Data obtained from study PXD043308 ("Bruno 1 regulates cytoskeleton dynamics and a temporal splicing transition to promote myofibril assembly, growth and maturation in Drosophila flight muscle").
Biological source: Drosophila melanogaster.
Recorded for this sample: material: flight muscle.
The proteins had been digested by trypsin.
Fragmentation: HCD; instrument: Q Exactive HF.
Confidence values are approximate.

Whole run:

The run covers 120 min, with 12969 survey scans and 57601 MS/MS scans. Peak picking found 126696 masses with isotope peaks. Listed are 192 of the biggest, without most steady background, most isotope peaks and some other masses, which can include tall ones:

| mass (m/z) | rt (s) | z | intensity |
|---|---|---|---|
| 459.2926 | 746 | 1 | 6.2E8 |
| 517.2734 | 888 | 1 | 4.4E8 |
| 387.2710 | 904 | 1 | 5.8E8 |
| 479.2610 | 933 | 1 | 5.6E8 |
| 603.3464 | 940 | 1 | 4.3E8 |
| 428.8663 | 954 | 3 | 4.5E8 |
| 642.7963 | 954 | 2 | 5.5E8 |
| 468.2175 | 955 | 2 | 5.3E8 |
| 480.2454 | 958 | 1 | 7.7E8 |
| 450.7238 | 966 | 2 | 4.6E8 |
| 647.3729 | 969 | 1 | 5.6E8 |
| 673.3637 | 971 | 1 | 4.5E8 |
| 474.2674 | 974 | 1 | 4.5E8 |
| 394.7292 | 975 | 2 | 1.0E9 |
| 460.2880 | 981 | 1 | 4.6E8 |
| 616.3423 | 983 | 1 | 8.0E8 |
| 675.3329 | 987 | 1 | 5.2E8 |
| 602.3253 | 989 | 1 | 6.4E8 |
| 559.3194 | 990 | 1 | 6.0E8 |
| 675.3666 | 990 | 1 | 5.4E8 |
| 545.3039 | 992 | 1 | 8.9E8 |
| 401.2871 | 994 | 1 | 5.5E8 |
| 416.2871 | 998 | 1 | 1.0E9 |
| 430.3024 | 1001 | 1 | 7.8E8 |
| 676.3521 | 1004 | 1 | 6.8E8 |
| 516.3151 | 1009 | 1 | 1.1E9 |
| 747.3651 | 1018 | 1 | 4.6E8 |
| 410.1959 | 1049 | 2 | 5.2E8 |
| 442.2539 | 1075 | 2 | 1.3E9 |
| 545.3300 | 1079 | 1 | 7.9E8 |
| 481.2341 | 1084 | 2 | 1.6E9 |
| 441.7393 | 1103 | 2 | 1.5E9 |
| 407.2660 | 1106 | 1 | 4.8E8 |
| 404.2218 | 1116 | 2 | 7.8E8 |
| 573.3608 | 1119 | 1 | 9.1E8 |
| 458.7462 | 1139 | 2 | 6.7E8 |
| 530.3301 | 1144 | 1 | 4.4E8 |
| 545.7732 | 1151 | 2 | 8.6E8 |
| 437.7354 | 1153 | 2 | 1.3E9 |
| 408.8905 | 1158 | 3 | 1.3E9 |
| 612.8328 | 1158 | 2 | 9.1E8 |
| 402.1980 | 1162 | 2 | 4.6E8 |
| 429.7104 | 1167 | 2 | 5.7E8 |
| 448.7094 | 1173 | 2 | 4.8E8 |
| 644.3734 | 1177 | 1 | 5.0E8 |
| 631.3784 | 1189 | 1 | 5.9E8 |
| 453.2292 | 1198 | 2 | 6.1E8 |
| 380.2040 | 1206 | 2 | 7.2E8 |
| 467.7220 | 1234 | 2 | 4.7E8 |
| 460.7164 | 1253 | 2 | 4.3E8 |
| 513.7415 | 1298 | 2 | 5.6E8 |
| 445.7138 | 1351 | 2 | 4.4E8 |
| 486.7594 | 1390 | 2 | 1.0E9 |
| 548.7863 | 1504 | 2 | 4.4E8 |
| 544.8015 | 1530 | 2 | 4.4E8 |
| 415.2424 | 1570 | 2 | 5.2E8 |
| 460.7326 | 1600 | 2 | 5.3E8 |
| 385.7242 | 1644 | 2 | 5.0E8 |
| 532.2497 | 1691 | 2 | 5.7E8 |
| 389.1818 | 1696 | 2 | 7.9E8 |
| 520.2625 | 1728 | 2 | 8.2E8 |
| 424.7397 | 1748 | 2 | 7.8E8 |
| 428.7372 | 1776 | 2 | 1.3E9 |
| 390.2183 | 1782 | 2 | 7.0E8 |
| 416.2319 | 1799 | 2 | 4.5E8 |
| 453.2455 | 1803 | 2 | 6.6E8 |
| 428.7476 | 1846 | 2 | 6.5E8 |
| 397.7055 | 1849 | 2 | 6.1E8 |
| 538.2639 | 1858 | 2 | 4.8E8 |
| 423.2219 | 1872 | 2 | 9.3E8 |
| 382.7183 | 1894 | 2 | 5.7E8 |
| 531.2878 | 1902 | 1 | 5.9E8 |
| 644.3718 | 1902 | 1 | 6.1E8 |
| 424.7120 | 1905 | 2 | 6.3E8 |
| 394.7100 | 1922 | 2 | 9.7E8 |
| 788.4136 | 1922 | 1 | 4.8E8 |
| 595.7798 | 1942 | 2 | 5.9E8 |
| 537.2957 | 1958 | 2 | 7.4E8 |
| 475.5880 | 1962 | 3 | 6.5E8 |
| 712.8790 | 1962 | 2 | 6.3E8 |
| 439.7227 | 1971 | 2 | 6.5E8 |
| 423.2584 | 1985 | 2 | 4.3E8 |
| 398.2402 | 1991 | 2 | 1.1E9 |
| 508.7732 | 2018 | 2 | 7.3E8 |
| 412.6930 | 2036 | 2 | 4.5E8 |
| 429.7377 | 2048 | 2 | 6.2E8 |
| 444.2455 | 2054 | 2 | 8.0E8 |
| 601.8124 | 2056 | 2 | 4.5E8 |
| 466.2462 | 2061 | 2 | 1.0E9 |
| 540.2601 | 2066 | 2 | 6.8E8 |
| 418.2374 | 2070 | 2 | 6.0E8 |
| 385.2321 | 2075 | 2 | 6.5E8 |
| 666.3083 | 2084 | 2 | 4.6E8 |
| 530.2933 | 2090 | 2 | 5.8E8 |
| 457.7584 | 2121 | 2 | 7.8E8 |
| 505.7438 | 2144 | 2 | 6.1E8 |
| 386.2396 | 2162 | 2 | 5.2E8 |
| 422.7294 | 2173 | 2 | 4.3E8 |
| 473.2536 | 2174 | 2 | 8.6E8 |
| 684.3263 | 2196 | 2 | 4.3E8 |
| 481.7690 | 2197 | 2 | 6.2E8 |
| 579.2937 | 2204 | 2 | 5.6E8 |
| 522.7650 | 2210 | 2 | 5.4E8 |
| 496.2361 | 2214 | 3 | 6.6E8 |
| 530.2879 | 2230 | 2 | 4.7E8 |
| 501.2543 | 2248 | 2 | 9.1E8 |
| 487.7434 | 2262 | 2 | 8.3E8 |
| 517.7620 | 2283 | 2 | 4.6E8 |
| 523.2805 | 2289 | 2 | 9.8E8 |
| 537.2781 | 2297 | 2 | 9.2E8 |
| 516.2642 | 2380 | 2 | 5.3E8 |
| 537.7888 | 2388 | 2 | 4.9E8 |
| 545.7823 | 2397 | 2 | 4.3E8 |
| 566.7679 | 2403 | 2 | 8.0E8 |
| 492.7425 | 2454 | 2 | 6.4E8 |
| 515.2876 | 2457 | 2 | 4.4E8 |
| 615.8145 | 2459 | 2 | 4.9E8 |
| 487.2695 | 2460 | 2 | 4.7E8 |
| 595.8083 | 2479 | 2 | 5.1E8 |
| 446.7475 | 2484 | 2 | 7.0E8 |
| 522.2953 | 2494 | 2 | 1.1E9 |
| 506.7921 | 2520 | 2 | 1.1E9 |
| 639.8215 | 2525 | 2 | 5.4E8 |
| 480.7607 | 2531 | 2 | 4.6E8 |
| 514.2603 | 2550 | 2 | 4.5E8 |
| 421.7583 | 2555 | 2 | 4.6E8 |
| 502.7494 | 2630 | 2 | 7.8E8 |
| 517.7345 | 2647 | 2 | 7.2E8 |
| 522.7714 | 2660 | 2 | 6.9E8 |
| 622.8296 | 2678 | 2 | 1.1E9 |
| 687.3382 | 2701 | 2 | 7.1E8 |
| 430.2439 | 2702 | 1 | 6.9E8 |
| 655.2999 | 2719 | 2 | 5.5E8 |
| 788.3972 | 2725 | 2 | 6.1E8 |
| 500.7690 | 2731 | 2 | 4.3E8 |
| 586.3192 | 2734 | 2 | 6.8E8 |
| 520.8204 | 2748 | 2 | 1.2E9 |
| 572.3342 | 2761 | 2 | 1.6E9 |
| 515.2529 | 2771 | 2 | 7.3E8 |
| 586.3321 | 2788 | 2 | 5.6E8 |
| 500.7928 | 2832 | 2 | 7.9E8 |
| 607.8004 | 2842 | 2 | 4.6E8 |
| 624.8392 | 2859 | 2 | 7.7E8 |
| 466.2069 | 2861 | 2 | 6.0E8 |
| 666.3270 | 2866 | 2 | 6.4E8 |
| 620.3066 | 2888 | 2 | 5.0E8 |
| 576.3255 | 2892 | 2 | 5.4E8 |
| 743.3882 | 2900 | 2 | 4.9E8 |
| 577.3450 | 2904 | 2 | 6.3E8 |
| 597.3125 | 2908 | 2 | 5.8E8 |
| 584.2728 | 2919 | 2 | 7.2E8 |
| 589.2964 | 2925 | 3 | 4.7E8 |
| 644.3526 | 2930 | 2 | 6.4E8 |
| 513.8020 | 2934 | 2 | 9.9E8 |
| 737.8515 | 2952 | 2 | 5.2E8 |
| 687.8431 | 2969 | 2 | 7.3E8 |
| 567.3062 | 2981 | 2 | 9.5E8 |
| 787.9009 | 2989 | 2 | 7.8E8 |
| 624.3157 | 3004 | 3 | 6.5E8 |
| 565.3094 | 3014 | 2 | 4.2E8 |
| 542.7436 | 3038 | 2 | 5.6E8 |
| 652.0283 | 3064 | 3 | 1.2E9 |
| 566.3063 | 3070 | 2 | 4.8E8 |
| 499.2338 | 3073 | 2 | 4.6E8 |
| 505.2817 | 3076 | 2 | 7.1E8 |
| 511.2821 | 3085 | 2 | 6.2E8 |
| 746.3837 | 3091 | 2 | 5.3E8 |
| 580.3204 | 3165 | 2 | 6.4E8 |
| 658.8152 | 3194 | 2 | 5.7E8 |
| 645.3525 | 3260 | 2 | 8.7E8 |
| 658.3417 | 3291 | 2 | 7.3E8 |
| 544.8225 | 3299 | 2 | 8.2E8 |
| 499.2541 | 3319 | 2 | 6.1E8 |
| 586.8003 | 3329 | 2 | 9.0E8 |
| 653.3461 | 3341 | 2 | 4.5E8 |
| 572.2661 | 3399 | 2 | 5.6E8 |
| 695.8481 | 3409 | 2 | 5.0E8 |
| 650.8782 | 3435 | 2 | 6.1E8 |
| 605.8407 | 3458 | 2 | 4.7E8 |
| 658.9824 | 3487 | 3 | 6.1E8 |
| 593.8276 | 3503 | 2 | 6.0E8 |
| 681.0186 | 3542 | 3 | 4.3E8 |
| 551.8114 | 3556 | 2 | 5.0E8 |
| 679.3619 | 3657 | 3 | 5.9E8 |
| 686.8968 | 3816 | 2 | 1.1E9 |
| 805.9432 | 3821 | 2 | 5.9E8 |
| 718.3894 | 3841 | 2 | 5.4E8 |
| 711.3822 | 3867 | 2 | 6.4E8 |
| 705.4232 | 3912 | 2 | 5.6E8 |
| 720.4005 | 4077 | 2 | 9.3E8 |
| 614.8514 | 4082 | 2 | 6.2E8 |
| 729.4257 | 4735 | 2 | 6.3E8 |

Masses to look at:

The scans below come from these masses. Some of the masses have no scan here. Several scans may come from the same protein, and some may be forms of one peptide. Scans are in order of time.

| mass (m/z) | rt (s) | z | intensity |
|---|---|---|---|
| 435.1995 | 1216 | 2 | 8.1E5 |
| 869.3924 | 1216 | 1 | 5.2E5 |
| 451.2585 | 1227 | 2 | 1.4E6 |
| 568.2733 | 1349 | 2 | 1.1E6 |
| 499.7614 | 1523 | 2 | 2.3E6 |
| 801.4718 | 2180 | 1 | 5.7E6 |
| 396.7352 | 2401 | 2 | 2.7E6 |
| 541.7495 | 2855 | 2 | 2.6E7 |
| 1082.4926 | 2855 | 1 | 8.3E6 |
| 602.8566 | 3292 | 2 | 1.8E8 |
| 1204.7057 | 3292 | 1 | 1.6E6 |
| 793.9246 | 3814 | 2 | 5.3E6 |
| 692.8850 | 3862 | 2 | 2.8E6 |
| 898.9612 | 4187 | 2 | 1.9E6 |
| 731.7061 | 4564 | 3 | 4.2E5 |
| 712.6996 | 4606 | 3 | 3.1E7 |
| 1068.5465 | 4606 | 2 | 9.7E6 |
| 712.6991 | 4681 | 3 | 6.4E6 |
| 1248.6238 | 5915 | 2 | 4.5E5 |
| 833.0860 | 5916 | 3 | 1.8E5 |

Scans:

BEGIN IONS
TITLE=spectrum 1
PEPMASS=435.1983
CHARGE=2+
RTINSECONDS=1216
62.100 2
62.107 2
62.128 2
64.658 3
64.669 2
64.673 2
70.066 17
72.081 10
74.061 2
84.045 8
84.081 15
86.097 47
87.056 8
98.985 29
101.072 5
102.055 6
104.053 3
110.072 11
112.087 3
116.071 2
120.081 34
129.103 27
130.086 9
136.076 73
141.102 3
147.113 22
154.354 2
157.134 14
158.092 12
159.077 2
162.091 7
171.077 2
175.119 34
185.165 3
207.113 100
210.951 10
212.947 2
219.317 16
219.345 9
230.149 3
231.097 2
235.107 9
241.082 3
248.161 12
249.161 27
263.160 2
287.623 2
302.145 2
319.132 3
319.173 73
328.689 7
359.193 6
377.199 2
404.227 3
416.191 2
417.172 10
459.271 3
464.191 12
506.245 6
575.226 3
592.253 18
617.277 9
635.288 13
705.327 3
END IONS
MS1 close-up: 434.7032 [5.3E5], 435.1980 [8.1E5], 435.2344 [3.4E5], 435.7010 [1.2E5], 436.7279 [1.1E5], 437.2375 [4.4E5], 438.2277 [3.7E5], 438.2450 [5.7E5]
Best match: SFEEETK [0.99]
Source protein: LD30448p (CG10576, Q5U0Z2)
Matched peaks:
| m/z | ion |
|---|---|
| 74.061 | immonium T |
| 84.045 | immonium E-H2O |
| 84.081 | immonium K-NH3 |
| 102.055 | immonium E |
| 120.081 | immonium F |
| 129.103 | y1-H2O |
| 130.086 | y1-NH3 |
| 147.113 | y1 |
| 207.113 | a2 |
| 230.149 | y2-H2O |
| 235.107 | b2 |
| 248.161 | y2 |
| 359.193 | y3-H2O |
| 377.199 | y3 |
| 506.245 | y4 |
| 617.277 | y5-H2O |
| 635.288 | y5 |

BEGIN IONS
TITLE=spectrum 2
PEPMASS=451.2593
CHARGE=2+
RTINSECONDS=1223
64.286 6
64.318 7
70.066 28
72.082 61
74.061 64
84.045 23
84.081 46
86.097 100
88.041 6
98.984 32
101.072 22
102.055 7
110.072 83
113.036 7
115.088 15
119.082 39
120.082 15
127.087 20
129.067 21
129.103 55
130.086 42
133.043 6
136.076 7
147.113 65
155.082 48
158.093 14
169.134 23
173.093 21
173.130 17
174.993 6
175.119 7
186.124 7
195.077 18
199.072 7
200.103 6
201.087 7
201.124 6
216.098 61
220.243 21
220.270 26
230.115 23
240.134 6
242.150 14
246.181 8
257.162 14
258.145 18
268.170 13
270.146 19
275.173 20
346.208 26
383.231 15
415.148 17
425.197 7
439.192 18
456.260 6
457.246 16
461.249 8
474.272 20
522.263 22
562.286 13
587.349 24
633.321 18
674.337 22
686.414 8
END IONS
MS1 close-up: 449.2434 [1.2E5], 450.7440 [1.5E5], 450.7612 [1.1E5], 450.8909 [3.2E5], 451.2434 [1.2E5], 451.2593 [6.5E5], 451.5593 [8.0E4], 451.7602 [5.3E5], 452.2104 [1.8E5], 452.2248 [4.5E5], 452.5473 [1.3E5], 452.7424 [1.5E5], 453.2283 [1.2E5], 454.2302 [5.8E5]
Best match: TNVIQAQK [0.99]
Source protein: Complex III assembly factor LYRM7 (A2VES4)
Matched peaks:
| m/z | ion |
|---|---|
| 72.082 | immonium V |
| 74.061 | a1 |
| 84.045 | immonium Q-NH3 |
| 84.081 | immonium K-NH3 |
| 86.097 | immonium L/I |
| 101.072 | immonium Q |
| 129.103 | y1-H2O |
| 130.086 | y1-NH3 |
| 147.113 | y1 |
| 199.072 | b2-NH3 |
| 216.098 | b2 |
| 257.162 | y2-H2O |
| 258.145 | y2-NH3 |
| 275.173 | y2 |
| 346.208 | y3 |
| 456.260 | y4-H2O |
| 457.246 | y4-NH3 |
| 474.272 | y4 |
| 587.349 | y5 |
| 686.414 | y6 |

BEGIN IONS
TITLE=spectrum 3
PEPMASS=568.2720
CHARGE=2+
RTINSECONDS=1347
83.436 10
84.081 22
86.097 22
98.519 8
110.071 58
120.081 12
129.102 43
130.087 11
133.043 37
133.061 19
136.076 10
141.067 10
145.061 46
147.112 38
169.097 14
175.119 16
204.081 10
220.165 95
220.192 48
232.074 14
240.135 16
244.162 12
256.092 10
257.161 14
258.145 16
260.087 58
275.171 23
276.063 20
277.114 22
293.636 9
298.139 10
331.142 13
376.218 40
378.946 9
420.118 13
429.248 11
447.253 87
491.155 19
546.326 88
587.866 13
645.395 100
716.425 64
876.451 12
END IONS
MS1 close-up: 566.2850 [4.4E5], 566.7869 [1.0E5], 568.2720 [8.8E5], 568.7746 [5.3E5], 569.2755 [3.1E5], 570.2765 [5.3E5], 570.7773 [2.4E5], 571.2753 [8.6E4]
Best match: SGDC[Carbamidomethyl]AVVATQK [0.99]
Source protein: Proteasome subunit alpha type-6 (Prosalpha1, Q9XZJ4)
Matched peaks:
| m/z | ion |
|---|---|
| 84.081 | immonium K-NH3 |
| 129.102 | y1-H2O |
| 130.087 | y1-NH3 |
| 133.043 | immonium C(cam) |
| 145.061 | b2 |
| 147.112 | y1 |
| 204.081 | int(C[Carbamidomethyl]A-CO) |
| 232.074 | int(C[Carbamidomethyl]A) |
| 257.161 | y2-H2O |
| 258.145 | y2-NH3 |
| 260.087 | b3 |
| 275.171 | y2 |
| 276.063 | int(DC[Carbamidomethyl]) |
| 331.142 | int(C[Carbamidomethyl]AV) |
| 376.218 | y3 |
| 420.118 | b4 |
| 429.248 | y4-H2O |
| 447.253 | y4 |
| 491.155 | b5 |
| 546.326 | y5 |
| 645.395 | y6 |
| 716.425 | y7 |
| 876.451 | y8 |

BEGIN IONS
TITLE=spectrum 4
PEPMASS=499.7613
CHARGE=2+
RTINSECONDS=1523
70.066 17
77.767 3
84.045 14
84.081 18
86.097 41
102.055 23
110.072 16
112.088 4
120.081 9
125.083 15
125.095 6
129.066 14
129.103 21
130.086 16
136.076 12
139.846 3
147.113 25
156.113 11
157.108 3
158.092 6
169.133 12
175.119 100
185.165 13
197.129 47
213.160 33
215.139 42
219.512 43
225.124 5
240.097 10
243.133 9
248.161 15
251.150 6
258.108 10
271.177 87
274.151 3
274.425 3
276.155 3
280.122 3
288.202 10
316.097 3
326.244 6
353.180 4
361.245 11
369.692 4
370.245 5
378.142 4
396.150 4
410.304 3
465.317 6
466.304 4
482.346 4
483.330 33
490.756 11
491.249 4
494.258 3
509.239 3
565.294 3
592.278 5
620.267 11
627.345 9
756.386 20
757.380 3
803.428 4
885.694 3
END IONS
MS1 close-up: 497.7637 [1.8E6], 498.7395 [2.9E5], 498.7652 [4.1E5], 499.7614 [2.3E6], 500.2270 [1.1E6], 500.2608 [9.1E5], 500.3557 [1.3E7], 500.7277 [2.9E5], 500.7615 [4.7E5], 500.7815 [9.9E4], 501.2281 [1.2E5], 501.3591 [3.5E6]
Best match: EIEEHLTK [0.95]
Source protein: Proteasome subunit alpha type-6 (Prosalpha1, Q9XZJ4)
Matched peaks:
| m/z | ion |
|---|---|
| 84.045 | immonium E-H2O |
| 84.081 | immonium K-NH3 |
| 86.097 | immonium L/I |
| 102.055 | a1 |
| 110.072 | immonium H |
| 129.103 | y1-H2O |
| 130.086 | y1-NH3 |
| 147.113 | y1 |
| 215.139 | a2 |
| 225.124 | b2-H2O |
| 243.133 | b2 |
| 248.161 | y2 |
| 361.245 | y3 |
| 369.692 | y6-H2O(2+) |
| 378.142 | int(EEH-H2O) |
| 396.150 | int(EEH) |
| 490.756 | parent-H2O(2+) |
| 491.249 | parent-NH3(2+) |
| 509.239 | int(IEEH) |
| 620.267 | b5-H2O |
| 627.345 | y5 |
| 756.386 | y6 |

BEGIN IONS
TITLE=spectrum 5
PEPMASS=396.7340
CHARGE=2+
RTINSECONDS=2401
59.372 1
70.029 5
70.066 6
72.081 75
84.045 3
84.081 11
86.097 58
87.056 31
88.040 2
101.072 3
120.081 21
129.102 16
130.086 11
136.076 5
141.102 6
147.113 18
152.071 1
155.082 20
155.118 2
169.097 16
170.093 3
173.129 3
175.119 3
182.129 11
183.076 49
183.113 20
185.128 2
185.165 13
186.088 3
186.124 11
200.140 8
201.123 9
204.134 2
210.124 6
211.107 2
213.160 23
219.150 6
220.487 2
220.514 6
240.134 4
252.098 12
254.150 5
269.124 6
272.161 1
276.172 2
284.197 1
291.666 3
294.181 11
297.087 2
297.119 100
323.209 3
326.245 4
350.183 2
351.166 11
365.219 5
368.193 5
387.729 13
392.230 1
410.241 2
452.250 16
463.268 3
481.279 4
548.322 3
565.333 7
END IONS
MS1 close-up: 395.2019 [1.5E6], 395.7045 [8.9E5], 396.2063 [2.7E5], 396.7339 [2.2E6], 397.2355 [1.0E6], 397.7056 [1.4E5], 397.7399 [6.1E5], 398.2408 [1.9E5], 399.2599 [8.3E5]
Best match: QVLSAFK [0.99]
Source protein: Complex III assembly factor LYRM7 (A2VES4)
Matched peaks:
| m/z | ion |
|---|---|
| 72.081 | immonium V |
| 84.045 | immonium Q-NH3 |
| 84.081 | immonium K-NH3 |
| 86.097 | immonium L/I |
| 101.072 | a1 |
| 120.081 | immonium F |
| 129.102 | y1-H2O |
| 130.086 | y1-NH3 |
| 147.113 | y1 |
| 200.140 | a2 |
| 210.124 | b2-H2O |
| 211.107 | b2-NH3 |
| 254.150 | int(LSA-H2O) |
| 272.161 | int(LSA) |
| 276.172 | y2-H2O |
| 294.181 | y2 |
| 323.209 | b3-H2O |
| 365.219 | y3 |
| 387.729 | parent-H2O(2+) |
| 410.241 | b4-H2O |
| 452.250 | y4 |
| 481.279 | b5-H2O |
| 565.333 | y5 |

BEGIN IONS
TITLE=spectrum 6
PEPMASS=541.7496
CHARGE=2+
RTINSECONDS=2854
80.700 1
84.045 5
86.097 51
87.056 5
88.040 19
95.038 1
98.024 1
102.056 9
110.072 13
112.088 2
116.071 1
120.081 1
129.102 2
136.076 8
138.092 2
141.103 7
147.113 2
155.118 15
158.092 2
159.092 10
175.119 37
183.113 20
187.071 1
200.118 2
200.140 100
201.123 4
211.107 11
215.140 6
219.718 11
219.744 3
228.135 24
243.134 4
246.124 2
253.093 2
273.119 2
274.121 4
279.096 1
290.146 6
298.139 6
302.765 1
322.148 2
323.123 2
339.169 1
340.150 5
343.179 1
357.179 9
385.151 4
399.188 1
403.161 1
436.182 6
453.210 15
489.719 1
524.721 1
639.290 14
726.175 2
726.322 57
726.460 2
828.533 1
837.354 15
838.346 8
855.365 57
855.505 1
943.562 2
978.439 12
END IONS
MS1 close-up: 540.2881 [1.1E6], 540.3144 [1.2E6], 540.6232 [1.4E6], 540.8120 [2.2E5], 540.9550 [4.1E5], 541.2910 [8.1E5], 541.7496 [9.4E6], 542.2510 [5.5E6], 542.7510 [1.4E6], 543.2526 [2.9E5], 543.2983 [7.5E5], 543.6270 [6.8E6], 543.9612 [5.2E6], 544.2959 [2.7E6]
Best match: NLESWYDR [0.99]
Source protein: NADH dehydrogenase [ubiquinone] 1 beta subcomplex subunit 9 (ND-B22, Q9VJZ4)
Matched peaks:
| m/z | ion |
|---|---|
| 84.045 | immonium E-H2O |
| 86.097 | immonium L/I |
| 87.056 | a1 |
| 88.040 | immonium D |
| 102.056 | immonium E |
| 112.088 | immonium R-NH3 |
| 136.076 | immonium Y |
| 158.092 | y1-NH3 |
| 159.092 | immonium W |
| 175.119 | y1 |
| 200.140 | a2 |
| 211.107 | b2-NH3 |
| 215.140 | int(LE-CO) |
| 228.135 | b2 |
| 243.134 | int(LE) |
| 246.124 | int(SW-CO) |
| 273.119 | y2-NH3 |
| 274.121 | int(SW) |
| 279.096 | int(YD) |
| 290.146 | y2 |
| 339.169 | b3-H2O |
| 340.150 | b3-NH3 |
| 357.179 | b3 |
| 385.151 | int(ESW-H2O) |
| 403.161 | int(ESW) |
| 436.182 | y3-NH3 |
| 453.210 | y3 |
| 639.290 | y4 |
| 726.322 | y5 |
| 837.354 | y6-H2O |
| 838.346 | y6-NH3 |
| 855.365 | y6 |

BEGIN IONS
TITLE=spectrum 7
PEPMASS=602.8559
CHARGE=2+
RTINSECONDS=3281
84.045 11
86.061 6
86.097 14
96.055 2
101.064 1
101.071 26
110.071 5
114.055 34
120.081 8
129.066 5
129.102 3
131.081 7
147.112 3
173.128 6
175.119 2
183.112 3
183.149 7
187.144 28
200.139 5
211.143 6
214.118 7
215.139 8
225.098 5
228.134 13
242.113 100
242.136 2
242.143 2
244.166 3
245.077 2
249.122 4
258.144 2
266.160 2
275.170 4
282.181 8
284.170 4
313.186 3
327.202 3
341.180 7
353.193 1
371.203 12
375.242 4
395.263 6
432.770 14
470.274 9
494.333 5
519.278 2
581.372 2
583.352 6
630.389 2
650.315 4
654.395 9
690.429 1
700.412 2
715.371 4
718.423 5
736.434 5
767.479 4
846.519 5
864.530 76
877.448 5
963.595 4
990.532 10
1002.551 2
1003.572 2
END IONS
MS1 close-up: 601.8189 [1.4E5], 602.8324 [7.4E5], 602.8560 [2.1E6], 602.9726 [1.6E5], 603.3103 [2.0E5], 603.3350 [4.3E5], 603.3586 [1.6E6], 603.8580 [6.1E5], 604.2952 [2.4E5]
Best match: [Acetyl]-AQVPLAIVSHK [0.99]
Source protein: NADH dehydrogenase [ubiquinone] 1 beta subcomplex subunit 9 (ND-B22, Q9VJZ4)
Matched peaks:
| m/z | ion |
|---|---|
| 84.045 | immonium Q-NH3 |
| 86.061 | a1 |
| 86.097 | immonium L/I |
| 101.071 | immonium Q |
| 110.071 | immonium H |
| 114.055 | b1 |
| 129.102 | y1-H2O |
| 147.112 | y1 |
| 183.149 | int(PL-CO) |
| 200.139 | int(QV-CO) |
| 211.143 | int(PL) |
| 214.118 | a2 |
| 225.098 | int(SH) |
| 228.134 | int(QV) |
| 242.113 | b2 |
| 266.160 | y2-H2O |
| 282.181 | int(PLA) |
| 284.170 | y2 |
| 313.186 | a3 |
| 341.180 | b3 |
| 353.193 | y3-H2O |
| 371.203 | y3 |
| 375.242 | y7-H2O(2+) |
| 395.263 | int(PLAI) |
| 432.770 | y8(2+) |
| 470.274 | y4 |
| 494.333 | int(PLAIV) |
| 583.352 | y5 |
| 654.395 | y6 |
| 718.423 | b7-NH3 |
| 767.479 | y7 |
| 846.519 | y8-H2O |
| 864.530 | y8 |
| 963.595 | y9 |

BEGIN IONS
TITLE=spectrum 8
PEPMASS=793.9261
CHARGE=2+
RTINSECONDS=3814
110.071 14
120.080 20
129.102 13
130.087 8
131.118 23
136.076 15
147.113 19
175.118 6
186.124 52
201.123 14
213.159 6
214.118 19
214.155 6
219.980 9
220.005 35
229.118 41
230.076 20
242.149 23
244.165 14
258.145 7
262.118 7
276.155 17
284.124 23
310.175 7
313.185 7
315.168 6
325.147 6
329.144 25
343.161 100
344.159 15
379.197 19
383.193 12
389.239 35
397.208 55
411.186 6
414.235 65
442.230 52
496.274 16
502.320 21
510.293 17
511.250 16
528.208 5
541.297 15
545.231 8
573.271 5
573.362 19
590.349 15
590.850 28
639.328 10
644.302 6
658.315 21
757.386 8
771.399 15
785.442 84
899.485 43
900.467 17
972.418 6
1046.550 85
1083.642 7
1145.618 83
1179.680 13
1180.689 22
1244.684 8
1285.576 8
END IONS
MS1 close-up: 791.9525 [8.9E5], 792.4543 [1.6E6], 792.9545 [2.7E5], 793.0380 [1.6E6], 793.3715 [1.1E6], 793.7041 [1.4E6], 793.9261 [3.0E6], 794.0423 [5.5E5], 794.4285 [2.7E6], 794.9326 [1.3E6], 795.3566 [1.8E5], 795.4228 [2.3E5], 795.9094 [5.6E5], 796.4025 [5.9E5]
Best match: LDNVVFNPDAIIEK [0.99]
Source protein: Complex III assembly factor LYRM7 (A2VES4)
Matched peaks:
| m/z | ion |
|---|---|
| 120.080 | immonium F |
| 129.102 | y1-H2O |
| 130.087 | y1-NH3 |
| 147.113 | y1 |
| 186.124 | int(NV-CO) |
| 201.123 | a2 |
| 214.118 | int(NV) |
| 229.118 | b2 |
| 230.076 | int(DN) |
| 258.145 | y2-H2O |
| 262.118 | int(FN) |
| 276.155 | y2 |
| 284.124 | int(PDA) |
| 313.185 | int(NVV) |
| 315.168 | a3 |
| 325.147 | b3-H2O |
| 329.144 | int(DNV) |
| 343.161 | b3 |
| 389.239 | y3 |
| 397.208 | int(PDAI) |
| 414.235 | a4 |
| 442.230 | b4 |
| 502.320 | y4 |
| 510.293 | int(PDAII) |
| 541.297 | b5 |
| 573.362 | y5 |
| 785.442 | y7 |
| 899.485 | y8 |
| 1046.550 | y9 |
| 1145.618 | y10 |
| 1244.684 | y11 |

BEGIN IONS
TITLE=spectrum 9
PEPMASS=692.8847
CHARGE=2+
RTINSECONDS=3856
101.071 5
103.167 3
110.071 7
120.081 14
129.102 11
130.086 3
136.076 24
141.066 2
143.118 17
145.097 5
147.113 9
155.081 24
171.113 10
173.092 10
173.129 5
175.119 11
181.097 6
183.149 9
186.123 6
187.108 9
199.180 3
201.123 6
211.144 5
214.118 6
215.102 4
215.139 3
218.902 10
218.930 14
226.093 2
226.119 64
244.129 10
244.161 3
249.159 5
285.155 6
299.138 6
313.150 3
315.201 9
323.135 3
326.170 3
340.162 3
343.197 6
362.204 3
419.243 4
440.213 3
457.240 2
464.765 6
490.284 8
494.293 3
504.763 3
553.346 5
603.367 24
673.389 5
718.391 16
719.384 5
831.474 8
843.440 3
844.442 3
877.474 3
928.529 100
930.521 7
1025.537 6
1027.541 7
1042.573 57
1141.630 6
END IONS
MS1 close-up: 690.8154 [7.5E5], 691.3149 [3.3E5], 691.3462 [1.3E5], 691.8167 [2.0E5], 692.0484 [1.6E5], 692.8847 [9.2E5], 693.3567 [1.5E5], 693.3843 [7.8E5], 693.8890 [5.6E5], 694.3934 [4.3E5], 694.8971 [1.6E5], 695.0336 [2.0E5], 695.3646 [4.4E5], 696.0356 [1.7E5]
Best match: ATAVNPIDLAMLR [0.99]
Source protein: NAD(P)H oxidoreductase RTN4IP1, mitochondrial (Rtn4ip1, Q8IPZ3)
Matched peaks:
| m/z | ion |
|---|---|
| 143.118 | int(AV-CO) |
| 145.097 | a2 |
| 155.081 | b2-H2O |
| 171.113 | int(AV) |
| 173.092 | b2 |
| 175.119 | y1 |
| 183.149 | int(PI-CO) |
| 186.123 | int(VN-CO) |
| 211.144 | int(PI) |
| 214.118 | int(VN) |
| 226.119 | b3-H2O |
| 244.129 | b3 |
| 285.155 | int(AVN) |
| 315.201 | a4 |
| 326.170 | int(PID) |
| 343.197 | b4 |
| 419.243 | y3 |
| 440.213 | b5-NH3 |
| 457.240 | b5 |
| 464.765 | y8(2+) |
| 490.284 | y4 |
| 603.367 | y5 |
| 718.391 | y6 |
| 831.474 | y7 |
| 877.474 | b9-H2O |
| 928.529 | y8 |
| 1025.537 | y9-NH3 |
| 1042.573 | y9 |
| 1141.630 | y10 |

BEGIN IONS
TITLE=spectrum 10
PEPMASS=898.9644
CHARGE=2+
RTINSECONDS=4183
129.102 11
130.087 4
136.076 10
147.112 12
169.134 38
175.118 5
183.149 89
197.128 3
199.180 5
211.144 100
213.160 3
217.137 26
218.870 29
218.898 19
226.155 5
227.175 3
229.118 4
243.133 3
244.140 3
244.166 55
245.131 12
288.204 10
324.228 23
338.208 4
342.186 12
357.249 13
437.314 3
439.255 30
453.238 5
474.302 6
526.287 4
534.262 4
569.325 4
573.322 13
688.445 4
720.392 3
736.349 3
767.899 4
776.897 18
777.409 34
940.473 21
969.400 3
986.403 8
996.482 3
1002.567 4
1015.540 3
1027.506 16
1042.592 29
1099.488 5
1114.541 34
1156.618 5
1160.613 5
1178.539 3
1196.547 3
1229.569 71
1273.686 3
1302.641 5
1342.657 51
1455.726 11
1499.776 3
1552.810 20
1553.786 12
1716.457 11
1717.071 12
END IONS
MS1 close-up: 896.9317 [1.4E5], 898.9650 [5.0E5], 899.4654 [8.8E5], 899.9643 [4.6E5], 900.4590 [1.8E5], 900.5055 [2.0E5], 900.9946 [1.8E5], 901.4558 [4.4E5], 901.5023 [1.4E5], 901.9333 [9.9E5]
Best match: LMPLIDSSYGFSELPK [0.99]
Source protein: NAD(P)H oxidoreductase RTN4IP1, mitochondrial (Rtn4ip1, Q8IPZ3)
Matched peaks:
| m/z | ion |
|---|---|
| 129.102 | y1-H2O |
| 130.087 | y1-NH3 |
| 136.076 | immonium Y |
| 147.112 | y1 |
| 183.149 | int(PL-CO) |
| 199.180 | int(LI-CO) |
| 211.144 | int(PL) |
| 217.137 | a2 |
| 226.155 | y2-H2O |
| 227.175 | int(LI) |
| 229.118 | int(ID) |
| 243.133 | int(EL) |
| 244.166 | y2 |
| 245.131 | b2 |
| 324.228 | int(PLI) |
| 342.186 | b3 |
| 357.249 | y3 |
| 439.255 | int(PLID) |
| 526.287 | int(PLIDS) |
| 573.322 | y5 |
| 720.392 | y6 |
| 767.899 | y14-H2O(2+) |
| 776.897 | y14(2+) |
| 777.409 | y7 |
| 940.473 | y8 |
| 1027.506 | y9 |
| 1114.541 | y10 |
| 1229.569 | y11 |
| 1342.657 | y12 |
| 1455.726 | y13 |
| 1552.810 | y14 |

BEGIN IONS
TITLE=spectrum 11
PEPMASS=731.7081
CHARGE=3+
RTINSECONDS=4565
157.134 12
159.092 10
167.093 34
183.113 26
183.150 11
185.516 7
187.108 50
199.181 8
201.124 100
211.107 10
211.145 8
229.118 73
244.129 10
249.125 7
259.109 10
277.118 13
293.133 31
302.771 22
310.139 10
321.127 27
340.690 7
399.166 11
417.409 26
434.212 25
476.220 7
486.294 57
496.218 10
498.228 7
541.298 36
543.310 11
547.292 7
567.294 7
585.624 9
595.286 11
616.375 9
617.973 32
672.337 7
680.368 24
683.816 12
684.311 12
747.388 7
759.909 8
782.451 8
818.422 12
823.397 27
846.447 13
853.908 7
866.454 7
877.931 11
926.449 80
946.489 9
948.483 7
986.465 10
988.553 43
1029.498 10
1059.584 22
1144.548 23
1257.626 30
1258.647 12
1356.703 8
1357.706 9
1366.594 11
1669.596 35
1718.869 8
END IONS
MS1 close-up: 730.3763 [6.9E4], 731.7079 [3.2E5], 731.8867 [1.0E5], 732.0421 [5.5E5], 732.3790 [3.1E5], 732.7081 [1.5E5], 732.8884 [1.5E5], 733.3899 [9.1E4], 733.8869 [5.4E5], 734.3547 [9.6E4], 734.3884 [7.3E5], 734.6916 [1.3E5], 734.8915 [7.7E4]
Best match: EVIPPDWVLDYWH[Carbamidomethyl]PLEK [0.50] or EVIPPDWVLDYWHPLEK[Carbamidomethyl] [0.20]
Source protein: NADH dehydrogenase [ubiquinone] 1 beta subcomplex subunit 9 (ND-B22, Q9VJZ4), if the peptide is right
Matched peaks, assuming the first:
| m/z | ion |
|---|---|
| 159.092 | immonium W |
| 201.124 | a2 |
| 211.107 | b2-H2O |
| 229.118 | b2 |
| 310.139 | int(PPD) |
| 340.690 | y5(2+) |
| 399.166 | int(PDW) |
| 486.294 | y4 |
| 496.218 | int(PPDW) |
| 595.286 | int(PPDWV) |
| 617.973 | y14(3+) |
| 680.368 | y5 |
| 866.454 | y6 |
| 877.931 | y13(2+) |
| 926.449 | y14(2+) |
| 1029.498 | y7 |
| 1144.548 | y8 |
| 1257.626 | y9 |
| 1356.703 | y10 |
| 1357.706 | y10 iso1 |

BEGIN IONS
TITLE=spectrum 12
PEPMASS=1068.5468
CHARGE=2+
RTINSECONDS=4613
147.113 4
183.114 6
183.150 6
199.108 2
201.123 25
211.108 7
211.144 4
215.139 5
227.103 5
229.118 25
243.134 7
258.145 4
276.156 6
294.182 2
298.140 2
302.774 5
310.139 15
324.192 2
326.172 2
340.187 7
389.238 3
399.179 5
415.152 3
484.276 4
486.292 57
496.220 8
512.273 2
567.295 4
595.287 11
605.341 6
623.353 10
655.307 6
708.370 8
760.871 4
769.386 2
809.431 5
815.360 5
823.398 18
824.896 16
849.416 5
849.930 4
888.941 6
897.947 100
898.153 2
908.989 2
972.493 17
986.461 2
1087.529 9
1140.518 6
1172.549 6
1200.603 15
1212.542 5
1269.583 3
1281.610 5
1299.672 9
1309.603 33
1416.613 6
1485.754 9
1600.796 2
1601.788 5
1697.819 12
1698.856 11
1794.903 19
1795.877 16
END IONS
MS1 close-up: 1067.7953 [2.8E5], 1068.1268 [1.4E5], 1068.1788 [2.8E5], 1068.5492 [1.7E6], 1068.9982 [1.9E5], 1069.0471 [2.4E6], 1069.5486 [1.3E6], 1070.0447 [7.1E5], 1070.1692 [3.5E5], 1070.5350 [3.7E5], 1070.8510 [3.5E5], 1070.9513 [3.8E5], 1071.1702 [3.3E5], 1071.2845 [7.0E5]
Best match: EVIPPDWVLDYWHPLEK [0.99]
Source protein: NADH dehydrogenase [ubiquinone] 1 beta subcomplex subunit 9 (ND-B22, Q9VJZ4)
Matched peaks:
| m/z | ion |
|---|---|
| 147.113 | y1 |
| 183.150 | int(IP-CO) |
| 201.123 | a2 |
| 211.108 | b2-H2O |
| 211.144 | int(IP) |
| 215.139 | int(LE-CO) |
| 229.118 | b2 |
| 243.134 | int(LE) |
| 258.145 | y2-H2O |
| 276.156 | y2 |
| 310.139 | int(PPD) |
| 324.192 | b3-H2O |
| 340.187 | int(PLE) |
| 389.238 | y3 |
| 486.292 | y4 |
| 496.220 | int(PPDW) |
| 595.287 | int(PPDWV) |
| 605.341 | y5-H2O |
| 623.353 | y5 |
| 708.370 | int(PPDWVL) |
| 809.431 | y6 |
| 849.416 | y13(2+) |
| 888.941 | y14-H2O(2+) |
| 897.947 | y14(2+) |
| 972.493 | y7 |
| 1087.529 | y8 |
| 1200.603 | y9 |
| 1299.672 | y10 |
| 1485.754 | y11 |
| 1600.796 | y12 |
| 1697.819 | y13 |
| 1794.903 | y14 |

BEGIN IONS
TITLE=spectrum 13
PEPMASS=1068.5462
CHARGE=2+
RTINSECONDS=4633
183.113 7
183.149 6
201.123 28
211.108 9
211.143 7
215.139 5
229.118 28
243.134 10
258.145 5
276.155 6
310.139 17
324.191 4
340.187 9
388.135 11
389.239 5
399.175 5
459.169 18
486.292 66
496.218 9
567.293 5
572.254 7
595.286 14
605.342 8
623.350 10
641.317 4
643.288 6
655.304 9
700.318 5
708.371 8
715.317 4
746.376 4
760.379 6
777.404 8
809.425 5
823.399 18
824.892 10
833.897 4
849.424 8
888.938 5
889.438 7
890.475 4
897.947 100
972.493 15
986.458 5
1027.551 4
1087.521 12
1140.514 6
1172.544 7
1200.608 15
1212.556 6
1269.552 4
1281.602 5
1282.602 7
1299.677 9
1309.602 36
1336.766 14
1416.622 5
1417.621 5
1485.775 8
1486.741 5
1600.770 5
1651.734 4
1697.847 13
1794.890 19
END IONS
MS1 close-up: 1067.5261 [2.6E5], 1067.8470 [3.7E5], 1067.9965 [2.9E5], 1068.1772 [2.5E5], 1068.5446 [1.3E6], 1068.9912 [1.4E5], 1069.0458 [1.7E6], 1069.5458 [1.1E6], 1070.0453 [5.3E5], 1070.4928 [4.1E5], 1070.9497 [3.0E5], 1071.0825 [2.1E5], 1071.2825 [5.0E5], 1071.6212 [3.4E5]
The same precursor as scan 12 and at about the same time. Shared peaks include that scan's y8, y9, y10, y12, y13, y13(2+), y14 and y14(2+).
Best match: EVIPPDWVLDYWHPLEK [0.99]
Source protein: NADH dehydrogenase [ubiquinone] 1 beta subcomplex subunit 9 (ND-B22, Q9VJZ4)
Matched peaks:
| m/z | ion |
|---|---|
| 183.149 | int(IP-CO) |
| 201.123 | a2 |
| 211.108 | b2-H2O |
| 211.143 | int(IP) |
| 215.139 | int(LE-CO) |
| 229.118 | b2 |
| 243.134 | int(LE) |
| 258.145 | y2-H2O |
| 276.155 | y2 |
| 310.139 | int(PPD) |
| 324.191 | b3-H2O |
| 340.187 | int(PLE) |
| 389.239 | y3 |
| 486.292 | y4 |
| 496.218 | int(PPDW) |
| 595.286 | int(PPDWV) |
| 605.342 | y5-H2O |
| 623.350 | y5 |
| 708.371 | int(PPDWVL) |
| 809.425 | y6 |
| 849.424 | y13(2+) |
| 888.938 | y14-H2O(2+) |
| 889.438 | y14-NH3(2+) |
| 897.947 | y14(2+) |
| 972.493 | y7 |
| 1087.521 | y8 |
| 1200.608 | y9 |
| 1299.677 | y10 |
| 1600.770 | y12 |
| 1697.847 | y13 |
| 1794.890 | y14 |

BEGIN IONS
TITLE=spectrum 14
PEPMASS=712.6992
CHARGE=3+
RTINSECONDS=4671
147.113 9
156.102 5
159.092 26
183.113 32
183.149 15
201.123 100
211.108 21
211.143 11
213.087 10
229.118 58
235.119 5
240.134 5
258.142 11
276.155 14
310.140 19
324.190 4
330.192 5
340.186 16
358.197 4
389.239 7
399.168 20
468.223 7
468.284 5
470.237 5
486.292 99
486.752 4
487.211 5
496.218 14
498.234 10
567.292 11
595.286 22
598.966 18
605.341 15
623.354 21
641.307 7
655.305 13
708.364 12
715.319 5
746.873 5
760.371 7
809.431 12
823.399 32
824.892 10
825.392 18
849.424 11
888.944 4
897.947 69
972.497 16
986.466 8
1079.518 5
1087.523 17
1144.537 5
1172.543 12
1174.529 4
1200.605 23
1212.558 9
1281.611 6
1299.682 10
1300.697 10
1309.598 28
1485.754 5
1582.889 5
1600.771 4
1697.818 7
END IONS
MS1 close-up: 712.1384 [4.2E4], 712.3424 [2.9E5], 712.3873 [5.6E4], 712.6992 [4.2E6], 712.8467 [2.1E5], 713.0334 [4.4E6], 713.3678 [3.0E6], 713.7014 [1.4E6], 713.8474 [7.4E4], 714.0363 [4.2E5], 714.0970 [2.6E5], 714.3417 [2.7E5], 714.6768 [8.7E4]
The same neutral mass as scan 13, at another charge. Recurring here: scan 13's y7, y8, y9, y10, y12, y13, y13(2+) and y14(2+).
Best match: EVIPPDWVLDYWHPLEK [0.99]
Source protein: NADH dehydrogenase [ubiquinone] 1 beta subcomplex subunit 9 (ND-B22, Q9VJZ4)
Matched peaks:
| m/z | ion |
|---|---|
| 147.113 | y1 |
| 159.092 | immonium W |
| 183.149 | int(IP-CO) |
| 201.123 | a2 |
| 211.108 | b2-H2O |
| 211.143 | int(IP) |
| 213.087 | int(PD) |
| 229.118 | b2 |
| 235.119 | int(HP) |
| 258.142 | y2-H2O |
| 276.155 | y2 |
| 310.140 | int(PPD) |
| 324.190 | b3-H2O |
| 340.186 | int(PLE) |
| 389.239 | y3 |
| 399.168 | int(PDW) |
| 468.284 | y4-H2O |
| 486.292 | y4 |
| 486.752 | y7(2+) |
| 487.211 | int(YWH) |
| 496.218 | int(PPDW) |
| 498.234 | int(PDWV) |
| 595.286 | int(PPDWV) |
| 598.966 | y14(3+) |
| 605.341 | y5-H2O |
| 623.354 | y5 |
| 809.431 | y6 |
| 849.424 | y13(2+) |
| 888.944 | y14-H2O(2+) |
| 897.947 | y14(2+) |
| 972.497 | y7 |
| 1087.523 | y8 |
| 1200.605 | y9 |
| 1299.682 | y10 |
| 1485.754 | y11 |
| 1600.771 | y12 |
| 1697.818 | y13 |

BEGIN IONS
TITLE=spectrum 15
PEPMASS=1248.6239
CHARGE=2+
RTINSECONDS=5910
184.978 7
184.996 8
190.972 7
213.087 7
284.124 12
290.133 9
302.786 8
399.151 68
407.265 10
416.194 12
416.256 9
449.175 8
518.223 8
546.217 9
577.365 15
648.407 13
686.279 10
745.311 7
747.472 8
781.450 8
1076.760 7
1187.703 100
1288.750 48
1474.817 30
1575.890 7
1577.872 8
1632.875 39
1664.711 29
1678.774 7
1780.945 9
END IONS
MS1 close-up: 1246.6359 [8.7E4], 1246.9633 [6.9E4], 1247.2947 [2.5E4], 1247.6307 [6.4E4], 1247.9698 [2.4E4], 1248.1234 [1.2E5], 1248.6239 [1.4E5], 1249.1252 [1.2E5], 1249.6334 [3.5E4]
Best match: WMPDADFGTWTPLTEVAGLFLK at M+1 [0.90]
Source protein: Dihydropteridine reductase (Dhpr, Q9VSU6)
Matched peaks:
| m/z | ion |
|---|---|
| 213.087 | int(PD) |
| 284.124 | int(PDA) |
| 290.133 | a2 |
| 399.151 | int(PDAD) |
| 407.265 | y3 |
| 546.217 | int(PDADF) |
| 577.365 | y5 |
| 648.407 | y6 |
| 747.472 | y7 |
| 1187.703 | y11 |
| 1288.750 | y12 |
| 1474.817 | y13 |
| 1575.890 | y14 |
| 1632.875 | y15 |

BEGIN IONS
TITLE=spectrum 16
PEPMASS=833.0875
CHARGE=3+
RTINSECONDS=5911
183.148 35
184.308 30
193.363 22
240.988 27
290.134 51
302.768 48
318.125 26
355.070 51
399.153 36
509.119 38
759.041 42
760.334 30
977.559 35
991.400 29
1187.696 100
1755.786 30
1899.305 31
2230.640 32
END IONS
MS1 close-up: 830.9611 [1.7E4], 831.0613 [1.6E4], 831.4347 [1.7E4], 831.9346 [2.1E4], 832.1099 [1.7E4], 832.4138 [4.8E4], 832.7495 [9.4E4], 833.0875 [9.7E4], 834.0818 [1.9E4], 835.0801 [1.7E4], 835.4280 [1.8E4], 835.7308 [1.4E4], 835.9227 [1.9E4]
Best match: WMPDADFGTWTPLTEVAGLFLK at M+2 [0.60]
Source protein: Dihydropteridine reductase (Dhpr, Q9VSU6), if the peptide is right
Matched peaks:
| m/z | ion |
|---|---|
| 290.134 | a2 |
| 318.125 | b2 |
| 399.153 | int(PDAD) |
| 977.559 | y9 |
| 1187.696 | y11 |

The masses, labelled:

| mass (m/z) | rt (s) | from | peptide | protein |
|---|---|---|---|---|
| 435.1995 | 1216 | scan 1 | SFEEETK | LD30448p (Q5U0Z2) |
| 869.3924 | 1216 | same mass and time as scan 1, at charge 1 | SFEEETK | LD30448p (Q5U0Z2) |
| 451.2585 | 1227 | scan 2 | TNVIQAQK | Complex III assembly factor LYRM7 (A2VES4) |
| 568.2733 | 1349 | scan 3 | SGDC[Carbamidomethyl]AVVATQK | Prosalpha1 |
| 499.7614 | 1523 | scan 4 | EIEEHLTK | Prosalpha1 |
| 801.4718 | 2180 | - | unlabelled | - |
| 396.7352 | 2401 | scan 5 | QVLSAFK | Complex III assembly factor LYRM7 (A2VES4) |
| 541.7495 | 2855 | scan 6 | NLESWYDR | ND-B22 |
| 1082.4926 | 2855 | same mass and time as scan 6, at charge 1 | NLESWYDR | ND-B22 |
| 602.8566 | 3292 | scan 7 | [Acetyl]-AQVPLAIVSHK | ND-B22 |
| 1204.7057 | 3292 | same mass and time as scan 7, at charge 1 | [Acetyl]-AQVPLAIVSHK | ND-B22 |
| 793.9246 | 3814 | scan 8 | LDNVVFNPDAIIEK | Complex III assembly factor LYRM7 (A2VES4) |
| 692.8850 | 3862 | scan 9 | ATAVNPIDLAMLR | Rtn4ip1 |
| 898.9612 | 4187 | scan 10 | LMPLIDSSYGFSELPK | Rtn4ip1 |
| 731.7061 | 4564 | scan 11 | EVIPPDWVLDYWH[Carbamidomethyl]PLEK (uncertain) | ND-B22, if the peptide is right |
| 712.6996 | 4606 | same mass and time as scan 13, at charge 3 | EVIPPDWVLDYWHPLEK | ND-B22 |
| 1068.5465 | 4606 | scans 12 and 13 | EVIPPDWVLDYWHPLEK | ND-B22 |
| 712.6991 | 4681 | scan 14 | EVIPPDWVLDYWHPLEK | ND-B22 |
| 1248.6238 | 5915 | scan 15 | WMPDADFGTWTPLTEVAGLFLK at M+1 | Dhpr |
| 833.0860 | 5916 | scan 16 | WMPDADFGTWTPLTEVAGLFLK at M+2 (uncertain) | Dhpr, if the peptide is right |

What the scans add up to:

- Scans 2, 5 and 8: 3 peptides of Complex III assembly factor LYRM7 (A2VES4). These scans cover residues 8-14, 70-77 and 94-107 of its 138 residues.
- Scans 3 and 4: 2 peptides of Proteasome subunit alpha type-6 (Prosalpha1, Q9XZJ4). These scans cover residues 44-54 and 232-239 of its 244 residues.
- Scans 6, 7, 12, 13 and 14: 3 peptides of NADH dehydrogenase [ubiquinone] 1 beta subcomplex subunit 9 (ND-B22, Q9VJZ4). These scans cover residues 2-12, 25-32 and 92-108 of its 144 residues. Scan 11 may belong here too.
- Scans 9 and 10: 2 peptides of NAD(P)H oxidoreductase RTN4IP1, mitochondrial (Rtn4ip1, Q8IPZ3). These scans cover residues 89-101 and 374-389 of its 413 residues.